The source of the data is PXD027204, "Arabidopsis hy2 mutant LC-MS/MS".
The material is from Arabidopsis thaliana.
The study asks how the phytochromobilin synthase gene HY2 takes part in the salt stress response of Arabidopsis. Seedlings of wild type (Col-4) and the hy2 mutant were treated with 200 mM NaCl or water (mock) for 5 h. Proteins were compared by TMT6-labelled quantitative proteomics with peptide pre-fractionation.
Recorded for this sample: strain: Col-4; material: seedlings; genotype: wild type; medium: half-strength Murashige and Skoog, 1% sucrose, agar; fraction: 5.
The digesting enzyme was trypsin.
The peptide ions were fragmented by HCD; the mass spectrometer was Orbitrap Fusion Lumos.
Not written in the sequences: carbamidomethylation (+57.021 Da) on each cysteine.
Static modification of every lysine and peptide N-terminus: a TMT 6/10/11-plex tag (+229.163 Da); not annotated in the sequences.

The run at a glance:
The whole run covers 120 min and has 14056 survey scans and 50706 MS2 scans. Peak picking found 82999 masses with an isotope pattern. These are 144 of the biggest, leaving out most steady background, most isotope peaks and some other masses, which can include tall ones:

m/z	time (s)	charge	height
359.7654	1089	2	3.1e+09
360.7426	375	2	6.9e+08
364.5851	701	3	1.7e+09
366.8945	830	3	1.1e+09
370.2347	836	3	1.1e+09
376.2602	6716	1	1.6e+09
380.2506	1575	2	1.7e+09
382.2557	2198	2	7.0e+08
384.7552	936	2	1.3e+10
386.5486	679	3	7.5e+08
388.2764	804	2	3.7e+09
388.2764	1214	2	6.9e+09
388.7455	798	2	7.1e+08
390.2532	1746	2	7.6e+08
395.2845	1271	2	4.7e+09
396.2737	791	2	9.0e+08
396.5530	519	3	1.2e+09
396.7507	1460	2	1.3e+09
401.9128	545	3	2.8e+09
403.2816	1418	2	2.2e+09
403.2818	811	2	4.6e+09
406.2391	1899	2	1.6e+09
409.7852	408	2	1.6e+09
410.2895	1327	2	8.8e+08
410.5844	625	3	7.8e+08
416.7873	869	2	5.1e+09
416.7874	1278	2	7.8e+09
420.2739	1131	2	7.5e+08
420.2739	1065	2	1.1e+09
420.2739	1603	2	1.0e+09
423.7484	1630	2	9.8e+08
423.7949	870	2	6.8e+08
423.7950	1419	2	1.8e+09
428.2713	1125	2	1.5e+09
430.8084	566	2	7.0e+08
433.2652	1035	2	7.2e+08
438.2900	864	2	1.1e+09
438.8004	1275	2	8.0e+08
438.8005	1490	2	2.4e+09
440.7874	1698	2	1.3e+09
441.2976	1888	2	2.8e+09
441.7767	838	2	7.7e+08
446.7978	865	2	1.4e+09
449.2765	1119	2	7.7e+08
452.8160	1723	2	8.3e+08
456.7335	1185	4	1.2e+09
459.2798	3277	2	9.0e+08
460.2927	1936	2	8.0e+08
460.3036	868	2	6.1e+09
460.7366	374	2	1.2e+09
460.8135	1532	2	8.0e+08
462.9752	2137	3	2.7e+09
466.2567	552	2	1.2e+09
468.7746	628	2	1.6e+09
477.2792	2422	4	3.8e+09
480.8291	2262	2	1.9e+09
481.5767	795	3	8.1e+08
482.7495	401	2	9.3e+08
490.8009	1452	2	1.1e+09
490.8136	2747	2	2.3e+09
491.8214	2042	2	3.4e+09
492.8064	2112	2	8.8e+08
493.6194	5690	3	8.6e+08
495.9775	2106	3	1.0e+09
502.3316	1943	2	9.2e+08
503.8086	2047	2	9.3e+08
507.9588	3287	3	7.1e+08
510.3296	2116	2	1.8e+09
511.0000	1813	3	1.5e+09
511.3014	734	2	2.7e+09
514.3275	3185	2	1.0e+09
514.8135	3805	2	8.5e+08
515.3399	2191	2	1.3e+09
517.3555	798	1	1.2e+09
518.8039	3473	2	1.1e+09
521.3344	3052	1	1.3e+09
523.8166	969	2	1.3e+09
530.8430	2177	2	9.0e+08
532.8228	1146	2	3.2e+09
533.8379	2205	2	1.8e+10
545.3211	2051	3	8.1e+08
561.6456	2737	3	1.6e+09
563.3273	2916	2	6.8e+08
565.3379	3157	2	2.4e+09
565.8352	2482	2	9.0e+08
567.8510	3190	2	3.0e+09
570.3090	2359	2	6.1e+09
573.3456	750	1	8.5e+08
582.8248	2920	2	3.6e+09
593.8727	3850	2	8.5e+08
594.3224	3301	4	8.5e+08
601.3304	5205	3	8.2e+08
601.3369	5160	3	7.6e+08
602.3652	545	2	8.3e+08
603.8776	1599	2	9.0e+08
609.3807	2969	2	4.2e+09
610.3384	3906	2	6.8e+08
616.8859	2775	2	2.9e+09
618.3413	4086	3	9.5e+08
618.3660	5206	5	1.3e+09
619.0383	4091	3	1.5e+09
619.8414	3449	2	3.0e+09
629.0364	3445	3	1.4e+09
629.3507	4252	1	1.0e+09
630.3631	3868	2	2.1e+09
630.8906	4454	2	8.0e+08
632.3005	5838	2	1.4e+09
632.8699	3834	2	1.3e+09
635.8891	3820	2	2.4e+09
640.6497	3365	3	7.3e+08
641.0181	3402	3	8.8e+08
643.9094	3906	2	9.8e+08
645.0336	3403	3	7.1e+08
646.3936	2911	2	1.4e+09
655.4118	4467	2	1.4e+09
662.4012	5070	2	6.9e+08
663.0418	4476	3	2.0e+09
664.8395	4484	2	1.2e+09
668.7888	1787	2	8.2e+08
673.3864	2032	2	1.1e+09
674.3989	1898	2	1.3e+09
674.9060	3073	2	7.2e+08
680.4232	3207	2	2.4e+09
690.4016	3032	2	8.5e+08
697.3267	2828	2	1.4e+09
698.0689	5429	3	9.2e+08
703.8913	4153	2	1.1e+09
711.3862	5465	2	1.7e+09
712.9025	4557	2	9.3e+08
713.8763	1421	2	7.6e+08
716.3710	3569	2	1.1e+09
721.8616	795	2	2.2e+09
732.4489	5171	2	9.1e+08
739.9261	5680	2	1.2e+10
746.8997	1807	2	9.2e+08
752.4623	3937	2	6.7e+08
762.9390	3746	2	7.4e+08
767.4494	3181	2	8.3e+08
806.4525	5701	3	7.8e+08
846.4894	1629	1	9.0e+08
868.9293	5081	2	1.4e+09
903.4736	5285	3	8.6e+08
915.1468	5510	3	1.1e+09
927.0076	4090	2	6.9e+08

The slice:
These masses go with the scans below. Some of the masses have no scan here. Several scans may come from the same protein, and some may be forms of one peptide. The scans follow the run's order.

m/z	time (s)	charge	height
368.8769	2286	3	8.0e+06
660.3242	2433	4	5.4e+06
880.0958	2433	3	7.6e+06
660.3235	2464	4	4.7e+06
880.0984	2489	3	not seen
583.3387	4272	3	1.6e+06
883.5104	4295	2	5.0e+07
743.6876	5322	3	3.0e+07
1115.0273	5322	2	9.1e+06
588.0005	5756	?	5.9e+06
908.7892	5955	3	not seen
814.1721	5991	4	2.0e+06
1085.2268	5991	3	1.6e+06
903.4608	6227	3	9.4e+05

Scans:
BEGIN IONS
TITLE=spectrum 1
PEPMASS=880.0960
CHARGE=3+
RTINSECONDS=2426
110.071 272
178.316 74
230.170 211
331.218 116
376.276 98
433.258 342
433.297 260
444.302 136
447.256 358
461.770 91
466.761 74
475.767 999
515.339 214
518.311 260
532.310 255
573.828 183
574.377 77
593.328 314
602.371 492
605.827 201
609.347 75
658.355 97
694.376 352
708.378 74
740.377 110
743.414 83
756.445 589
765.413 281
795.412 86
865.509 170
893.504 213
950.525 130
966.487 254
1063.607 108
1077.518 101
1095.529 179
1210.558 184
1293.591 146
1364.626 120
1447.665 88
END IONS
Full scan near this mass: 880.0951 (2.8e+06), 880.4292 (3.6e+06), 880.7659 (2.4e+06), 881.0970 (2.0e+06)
Fragment ions:
376.28 → y1
433.30 → y2
593.33 → y3
694.38 → y4
765.41 → y5
966.49 → y7
1095.53 → y8
1210.56 → y9
331.22 → b1
444.30 → b2
515.34 → b3
602.37 → b4
756.45 → b6
893.50 → b7
447.26 → b7++
950.53 → b8
475.77 → b8++
1063.61 → b9
532.31 → b9++
605.83 → b10++
1077.52 → y8-H2O
1293.59 → y10-CH4SO
1364.63 → y11-CH4SO
466.76 → b8-H2O++
574.38 → a4
865.51 → a7
110.07 → immonium H
230.17 → intact tag
Match: TIASPGHGIM(ox)AM(ox)DESNATCGK 0.99

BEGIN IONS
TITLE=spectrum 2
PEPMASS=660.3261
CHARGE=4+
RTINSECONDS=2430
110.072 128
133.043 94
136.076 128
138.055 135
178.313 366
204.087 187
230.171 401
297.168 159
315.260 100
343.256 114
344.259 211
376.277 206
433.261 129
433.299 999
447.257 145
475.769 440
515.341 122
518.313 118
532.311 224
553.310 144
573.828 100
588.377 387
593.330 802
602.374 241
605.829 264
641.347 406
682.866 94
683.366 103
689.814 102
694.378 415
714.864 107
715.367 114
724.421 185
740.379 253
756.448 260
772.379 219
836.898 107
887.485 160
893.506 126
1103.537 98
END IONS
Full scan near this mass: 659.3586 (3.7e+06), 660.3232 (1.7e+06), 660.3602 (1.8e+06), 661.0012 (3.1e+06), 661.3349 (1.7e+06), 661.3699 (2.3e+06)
The same neutral mass as scan 1, at another charge and at about the same time. The peaks in common include that scan's b7++, b8++, b9++, b10++, y1, y2, y3 and y4.
Fragment ions:
376.28 → y1
433.30 → y2
593.33 → y3
297.17 → y3++
694.38 → y4
515.34 → b3
602.37 → b4
756.45 → b6
893.51 → b7
447.26 → b7++
475.77 → b8++
532.31 → b9++
605.83 → b10++
641.35 → b11++
714.86 → b12++
772.38 → b13++
836.90 → b14++
110.07 → immonium H
133.04 → immonium C(cam)
230.17 → intact tag
715.37 → b12++ M+1
Match: TIASPGHGIM(ox)AM(ox)DESNATCGK 0.99

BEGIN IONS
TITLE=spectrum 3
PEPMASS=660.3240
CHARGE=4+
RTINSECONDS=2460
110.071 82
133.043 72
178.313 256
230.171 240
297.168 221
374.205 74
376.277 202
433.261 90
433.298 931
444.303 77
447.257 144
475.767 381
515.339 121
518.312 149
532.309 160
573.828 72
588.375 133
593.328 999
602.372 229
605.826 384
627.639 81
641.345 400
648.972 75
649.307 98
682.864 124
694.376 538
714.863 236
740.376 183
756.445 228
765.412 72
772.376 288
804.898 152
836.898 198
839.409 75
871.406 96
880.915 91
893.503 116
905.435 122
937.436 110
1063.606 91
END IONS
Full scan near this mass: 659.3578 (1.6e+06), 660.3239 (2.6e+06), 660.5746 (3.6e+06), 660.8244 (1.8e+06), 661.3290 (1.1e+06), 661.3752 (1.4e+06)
The same neutral mass as scan 1, at another charge. The peaks in common include that scan's b9, b9++, b10++, y1, y2, y3, y4 and y5.
Fragment ions:
376.28 → y1
433.30 → y2
593.33 → y3
297.17 → y3++
694.38 → y4
765.41 → y5
444.30 → b2
515.34 → b3
602.37 → b4
756.45 → b6
893.50 → b7
447.26 → b7++
475.77 → b8++
1063.61 → b9
532.31 → b9++
605.83 → b10++
641.35 → b11++
714.86 → b12++
772.38 → b13++
836.90 → b14++
937.44 → b16++
374.21 → y5-H2O++
871.41 → b15-H2O++
110.07 → immonium H
133.04 → immonium C(cam)
230.17 → intact tag
Match: TIASPGHGIM(ox)AM(ox)DESNATCGK 0.99

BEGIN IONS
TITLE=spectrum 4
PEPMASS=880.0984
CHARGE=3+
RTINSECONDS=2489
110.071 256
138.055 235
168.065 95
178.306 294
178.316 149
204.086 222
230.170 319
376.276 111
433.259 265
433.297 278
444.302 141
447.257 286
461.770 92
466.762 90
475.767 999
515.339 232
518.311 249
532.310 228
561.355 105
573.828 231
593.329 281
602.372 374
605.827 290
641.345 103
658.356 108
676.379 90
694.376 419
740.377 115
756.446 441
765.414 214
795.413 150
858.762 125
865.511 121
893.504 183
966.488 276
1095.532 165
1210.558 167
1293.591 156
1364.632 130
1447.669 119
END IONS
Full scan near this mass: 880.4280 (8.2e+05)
The same neutral mass as scan 2, at another charge. Shared peaks include that scan's b8++, b9++, b10++, b11++, y1, y2, y3 and y4.
Fragment ions:
376.28 → y1
433.30 → y2
593.33 → y3
694.38 → y4
765.41 → y5
966.49 → y7
1095.53 → y8
1210.56 → y9
444.30 → b2
515.34 → b3
602.37 → b4
756.45 → b6
893.50 → b7
447.26 → b7++
475.77 → b8++
532.31 → b9++
605.83 → b10++
641.35 → b11++
1293.59 → y10-CH4SO
1364.63 → y11-CH4SO
466.76 → b8-H2O++
865.51 → a7
858.76 → p-CH4SO+++
110.07 → immonium H
230.17 → intact tag
Match: TIASPGHGIM(ox)AM(ox)DESNATCGK 0.99

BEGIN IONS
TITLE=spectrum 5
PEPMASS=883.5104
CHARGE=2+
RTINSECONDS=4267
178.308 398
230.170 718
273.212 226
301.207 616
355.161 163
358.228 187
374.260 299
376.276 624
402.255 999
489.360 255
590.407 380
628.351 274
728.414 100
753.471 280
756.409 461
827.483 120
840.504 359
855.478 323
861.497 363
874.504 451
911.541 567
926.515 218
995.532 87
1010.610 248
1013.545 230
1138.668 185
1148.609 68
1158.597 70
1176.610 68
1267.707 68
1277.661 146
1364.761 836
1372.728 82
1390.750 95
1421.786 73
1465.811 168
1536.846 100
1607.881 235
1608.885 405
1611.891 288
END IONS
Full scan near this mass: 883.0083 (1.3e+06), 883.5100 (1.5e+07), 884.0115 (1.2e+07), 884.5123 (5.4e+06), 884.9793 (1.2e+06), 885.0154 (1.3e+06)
Fragment ions:
376.28 → y1
489.36 → y2
590.41 → y3
753.47 → y4
840.50 → y5
911.54 → y6
1010.61 → y7
1138.67 → y8
1267.71 → y9
1364.76 → y10
1465.81 → y11
301.21 → b1
402.26 → b2
628.35 → b4
756.41 → b5
855.48 → b6
926.52 → b7
1013.55 → b8
1176.61 → b9
1277.66 → b10
1390.75 → b11
995.53 → b8-H2O
1158.60 → b9-H2O
1372.73 → b11-H2O
273.21 → a1
374.26 → a2
728.41 → a5
827.48 → a6
1148.61 → a9
874.50 → p-H2O++
355.16 → internal-PEQ
230.17 → intact tag
Match: ATPEQVASYTLK 0.99

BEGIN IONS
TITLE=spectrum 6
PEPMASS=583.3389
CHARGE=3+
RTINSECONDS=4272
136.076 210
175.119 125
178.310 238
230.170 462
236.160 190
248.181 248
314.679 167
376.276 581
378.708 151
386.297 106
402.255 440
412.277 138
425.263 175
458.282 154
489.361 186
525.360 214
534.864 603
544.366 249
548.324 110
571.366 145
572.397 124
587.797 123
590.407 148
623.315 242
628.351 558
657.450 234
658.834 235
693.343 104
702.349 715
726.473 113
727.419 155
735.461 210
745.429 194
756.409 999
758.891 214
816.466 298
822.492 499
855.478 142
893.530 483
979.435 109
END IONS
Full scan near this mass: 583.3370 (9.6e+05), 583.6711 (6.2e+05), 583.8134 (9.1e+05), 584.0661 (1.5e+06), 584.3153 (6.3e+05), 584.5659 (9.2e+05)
Compared with scan 5, the neutral mass is about 18.01 Da lighter. Shared peaks include that scan's b2, b4, b5, b6, y1 and y2. Shifted by that mass: scan 5's y3 to 572.40, y4 to 735.46, y5 to 822.49, y6 to 893.53.
Fragment ions:
376.28 → y1
489.36 → y2
572.40 → y3
735.46 → y4
822.49 → y5
893.53 → y6
402.26 → b2
628.35 → b4
756.41 → b5
855.48 → b6
136.08 → immonium Y
230.17 → intact tag
Match: ATPEQVASYT(-h2o)LK 0.70; alternatively ATPEQVAS(-h2o)YTLK 0.15

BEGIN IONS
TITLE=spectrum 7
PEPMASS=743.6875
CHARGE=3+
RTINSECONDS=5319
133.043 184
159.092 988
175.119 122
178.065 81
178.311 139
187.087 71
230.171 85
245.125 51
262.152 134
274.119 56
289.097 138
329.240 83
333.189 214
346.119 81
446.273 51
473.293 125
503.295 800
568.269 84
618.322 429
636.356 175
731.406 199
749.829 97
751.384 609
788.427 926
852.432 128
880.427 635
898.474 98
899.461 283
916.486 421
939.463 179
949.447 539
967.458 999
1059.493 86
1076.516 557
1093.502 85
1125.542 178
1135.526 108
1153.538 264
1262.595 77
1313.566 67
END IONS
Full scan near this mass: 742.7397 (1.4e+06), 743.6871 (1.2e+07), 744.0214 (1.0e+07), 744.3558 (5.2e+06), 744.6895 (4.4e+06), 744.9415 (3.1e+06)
Fragment ions:
175.12 → y1
262.15 → y2
333.19 → y3
446.27 → y4
503.30 → y5
618.32 → y6
731.41 → y7
788.43 → y8
916.49 → y9
1076.52 → y10
1262.60 → y11
329.24 → b1
473.29 → b3
636.36 → b4
751.38 → b5
880.43 → b6
967.46 → b7
1153.54 → b8
1313.57 → b9
245.13 → y2-NH3
898.47 → y9-H2O
899.46 → y9-NH3
1059.49 → y10-NH3
949.45 → b7-H2O
1135.53 → b8-H2O
852.43 → a6
939.46 → a7
1125.54 → a8
274.12 → internal-SW
289.10 → internal-CQ
346.12 → internal-CQG
133.04 → immonium C(cam)
159.09 → immonium W
230.17 → intact tag
Match: VGSYDESWCQGLDGLASR 0.99

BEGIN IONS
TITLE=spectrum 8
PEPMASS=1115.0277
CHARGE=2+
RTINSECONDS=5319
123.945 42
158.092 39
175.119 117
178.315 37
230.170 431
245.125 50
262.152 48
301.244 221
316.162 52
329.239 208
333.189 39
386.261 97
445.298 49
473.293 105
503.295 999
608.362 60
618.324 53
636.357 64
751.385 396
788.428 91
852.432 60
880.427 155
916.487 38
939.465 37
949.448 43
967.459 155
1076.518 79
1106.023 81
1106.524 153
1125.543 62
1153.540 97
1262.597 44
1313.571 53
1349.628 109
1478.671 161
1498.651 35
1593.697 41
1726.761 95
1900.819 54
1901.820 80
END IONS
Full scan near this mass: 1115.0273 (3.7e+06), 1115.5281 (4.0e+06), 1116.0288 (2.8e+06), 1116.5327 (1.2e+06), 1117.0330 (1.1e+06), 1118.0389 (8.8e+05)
Same neutral mass as scan 7, at another charge and at about the same time. Recurring here: that scan's y2, y3, y5, y6, y8, y9, y10 and y11.
Fragment ions:
175.12 → y1
262.15 → y2
333.19 → y3
503.30 → y5
618.32 → y6
788.43 → y8
916.49 → y9
1076.52 → y10
1262.60 → y11
1349.63 → y12
1478.67 → y13
1593.70 → y14
1900.82 → y17
329.24 → b1
386.26 → b2
473.29 → b3
636.36 → b4
751.39 → b5
880.43 → b6
967.46 → b7
1153.54 → b8
1313.57 → b9
1498.65 → b11
1726.76 → b13
158.09 → y1-NH3
245.13 → y2-NH3
316.16 → y3-NH3
949.45 → b7-H2O
301.24 → a1
445.30 → a3
608.36 → a4
852.43 → a6
939.47 → a7
1125.54 → a8
1106.02 → p-H2O++
1106.52 → p-NH3++
230.17 → intact tag
1901.82 → y17 M+1
Match: VGSYDESWCQGLDGLASR 0.99

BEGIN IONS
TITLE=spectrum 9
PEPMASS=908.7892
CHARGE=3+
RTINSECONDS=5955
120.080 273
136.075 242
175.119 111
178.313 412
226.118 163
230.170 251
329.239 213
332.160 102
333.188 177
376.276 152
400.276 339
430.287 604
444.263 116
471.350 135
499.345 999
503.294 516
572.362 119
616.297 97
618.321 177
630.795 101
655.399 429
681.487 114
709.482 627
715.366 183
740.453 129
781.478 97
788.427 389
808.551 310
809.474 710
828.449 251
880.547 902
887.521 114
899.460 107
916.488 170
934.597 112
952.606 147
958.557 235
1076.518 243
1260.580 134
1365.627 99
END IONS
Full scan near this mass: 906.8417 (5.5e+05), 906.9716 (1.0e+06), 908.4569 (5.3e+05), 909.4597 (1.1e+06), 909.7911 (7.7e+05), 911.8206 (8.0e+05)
Against scan 8, the neutral mass is about 495.30 Da heavier. Shared peaks include scan 8's y1, y3, y5, y6, y8, y9 and y10.
Fragment ions:
175.12 → y1
333.19 → y3
503.29 → y5
618.32 → y6
788.43 → y8
916.49 → y9
1076.52 → y10
1365.63 → y12
400.28 → b2
499.35 → b3
709.48 → b5
808.55 → b6
952.61 → b8
899.46 → y9-NH3
1260.58 → y11-H2O
630.80 → y11-H2O++
934.60 → b8-H2O
471.35 → a3
681.49 → a5
136.08 → immonium Y
230.17 → intact tag
Match: GLVPLVGSYDESW(ox)CQGLDGLASR 0.75

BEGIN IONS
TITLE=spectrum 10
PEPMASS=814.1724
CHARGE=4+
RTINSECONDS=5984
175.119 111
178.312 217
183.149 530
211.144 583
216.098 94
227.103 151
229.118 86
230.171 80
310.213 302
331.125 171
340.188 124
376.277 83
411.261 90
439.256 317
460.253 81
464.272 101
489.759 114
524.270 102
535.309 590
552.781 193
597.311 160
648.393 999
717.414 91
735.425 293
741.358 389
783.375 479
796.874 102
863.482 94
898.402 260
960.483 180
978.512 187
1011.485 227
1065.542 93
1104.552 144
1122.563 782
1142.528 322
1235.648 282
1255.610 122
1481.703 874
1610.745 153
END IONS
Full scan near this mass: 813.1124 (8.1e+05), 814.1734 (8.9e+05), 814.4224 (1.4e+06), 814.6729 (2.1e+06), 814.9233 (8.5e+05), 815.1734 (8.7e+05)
Fragment ions:
175.12 → y1
460.25 → y4
597.31 → y5
783.38 → y7
898.40 → y8
1011.49 → y9
1142.53 → y10
1255.61 → y11
1481.70 → y13
741.36 → y13++
1610.75 → y14
960.48 → y17++
464.27 → b2
535.31 → b3
648.39 → b4
735.43 → b5
863.48 → b6
978.51 → b7
1065.54 → b8
1122.56 → b9
1235.65 → b10
796.87 → y14-H2O++
717.41 → b5-H2O
1104.55 → b9-H2O
183.15 → internal-PI-CO
211.14 → internal-PI
216.10 → internal-SQ
227.10 → internal-EP
229.12 → internal-VE
310.21 → internal-LVP
331.13 → internal-SQD
340.19 → internal-PEI
439.26 → internal-PIVE
230.17 → intact tag
Match: YAAISQDSGLVPIVEPEIMLDGEHGIDR 0.99

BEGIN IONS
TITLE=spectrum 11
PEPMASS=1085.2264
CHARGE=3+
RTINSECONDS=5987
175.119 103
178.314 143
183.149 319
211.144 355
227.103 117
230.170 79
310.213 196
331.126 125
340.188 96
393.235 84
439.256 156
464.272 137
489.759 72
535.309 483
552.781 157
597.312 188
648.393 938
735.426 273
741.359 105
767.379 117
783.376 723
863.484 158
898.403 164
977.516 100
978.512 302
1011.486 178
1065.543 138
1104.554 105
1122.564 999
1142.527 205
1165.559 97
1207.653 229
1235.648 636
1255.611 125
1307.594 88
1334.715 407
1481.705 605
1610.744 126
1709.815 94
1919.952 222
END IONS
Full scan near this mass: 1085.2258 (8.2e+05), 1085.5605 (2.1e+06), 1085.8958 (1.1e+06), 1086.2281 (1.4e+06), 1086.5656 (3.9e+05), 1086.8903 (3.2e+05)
The same neutral mass as scan 10, at another charge and at about the same time. The peaks in common include that scan's y7, y8, y9, y10, y11, y13, y13++ and y14.
Fragment ions:
175.12 → y1
597.31 → y5
783.38 → y7
898.40 → y8
1011.49 → y9
1142.53 → y10
1255.61 → y11
1481.71 → y13
741.36 → y13++
1610.74 → y14
1709.82 → y15
1919.95 → y17
393.24 → b1
464.27 → b2
535.31 → b3
648.39 → b4
735.43 → b5
863.48 → b6
978.51 → b7
1065.54 → b8
1122.56 → b9
1235.65 → b10
1334.72 → b11
1104.55 → b9-H2O
1207.65 → a10
183.15 → internal-PI-CO
211.14 → internal-PI
227.10 → internal-EP
310.21 → internal-LVP
331.13 → internal-SQD
340.19 → internal-PEI
439.26 → internal-PIVE
230.17 → intact tag
Match: YAAISQDSGLVPIVEPEIMLDGEHGIDR 0.99

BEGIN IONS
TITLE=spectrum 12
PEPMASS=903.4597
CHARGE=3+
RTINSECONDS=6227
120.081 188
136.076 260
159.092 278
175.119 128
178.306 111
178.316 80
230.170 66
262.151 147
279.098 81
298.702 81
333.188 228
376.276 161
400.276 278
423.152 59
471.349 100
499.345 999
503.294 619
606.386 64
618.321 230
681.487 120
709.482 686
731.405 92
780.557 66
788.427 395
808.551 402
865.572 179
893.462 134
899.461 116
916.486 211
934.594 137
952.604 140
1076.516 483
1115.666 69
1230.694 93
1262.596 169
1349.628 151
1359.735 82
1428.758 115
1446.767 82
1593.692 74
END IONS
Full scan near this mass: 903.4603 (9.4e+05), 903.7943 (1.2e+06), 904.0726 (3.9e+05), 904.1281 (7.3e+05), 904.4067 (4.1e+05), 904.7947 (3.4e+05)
Against scan 8, this peptide measures about 479.32 Da heavier. The peaks in common include scan 8's y5, y6, y8, y9, y10, y11, y12 and y14. Moved by the same mass: scan 8's b1 to 808.55 (b6 here), b2 to 865.57 (b7 here), b3 to 952.60 (b8 here), b4 to 1115.67 (b9 here), b5 to 1230.69 (b10 here).
Fragment ions:
175.12 → y1
262.15 → y2
333.19 → y3
503.29 → y5
618.32 → y6
731.41 → y7
788.43 → y8
916.49 → y9
1076.52 → y10
1262.60 → y11
1349.63 → y12
1593.69 → y14
400.28 → b2
499.35 → b3
709.48 → b5
808.55 → b6
865.57 → b7
952.60 → b8
1115.67 → b9
1230.69 → b10
1359.74 → b11
1446.77 → b12
899.46 → y9-NH3
934.59 → b8-H2O
1428.76 → b12-H2O
471.35 → a3
681.49 → a5
780.56 → a6
279.10 → internal-YD
423.15 → internal-GSYD
136.08 → immonium Y
159.09 → immonium W
230.17 → intact tag
Match: GLVPLVGSYDESWCQGLDGLASR 0.99

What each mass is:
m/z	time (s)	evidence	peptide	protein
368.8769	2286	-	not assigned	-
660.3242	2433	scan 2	TIASPGHGIM(ox)AM(ox)DESNATCGK	FBA1
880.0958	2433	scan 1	TIASPGHGIM(ox)AM(ox)DESNATCGK	FBA1
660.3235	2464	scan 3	TIASPGHGIM(ox)AM(ox)DESNATCGK	FBA1
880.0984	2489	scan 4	TIASPGHGIM(ox)AM(ox)DESNATCGK	FBA1
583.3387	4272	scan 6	ATPEQVASYT(-h2o)LK (site uncertain)	FBA1
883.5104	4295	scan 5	ATPEQVASYTLK	FBA1
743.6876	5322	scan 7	VGSYDESWCQGLDGLASR	FBA1
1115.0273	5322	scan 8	VGSYDESWCQGLDGLASR	FBA1
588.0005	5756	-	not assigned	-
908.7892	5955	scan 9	GLVPLVGSYDESW(ox)CQGLDGLASR (uncertain)	FBA1, if the peptide is right
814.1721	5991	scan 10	YAAISQDSGLVPIVEPEIMLDGEHGIDR	FBA1
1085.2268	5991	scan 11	YAAISQDSGLVPIVEPEIMLDGEHGIDR	FBA1
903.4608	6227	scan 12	GLVPLVGSYDESWCQGLDGLASR	FBA1

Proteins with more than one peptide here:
- Scans 1, 2, 3, 4, 5, 6, 7, 8, 10, 11 and 12: 5 peptides of Fructose-bisphosphate aldolase 1, chloroplastic (FBA1, Q9SJU4). These scans cover residues 62-82, 151-173, 212-239 and 282-293 of its 399 residues. Scan 9 may belong here too.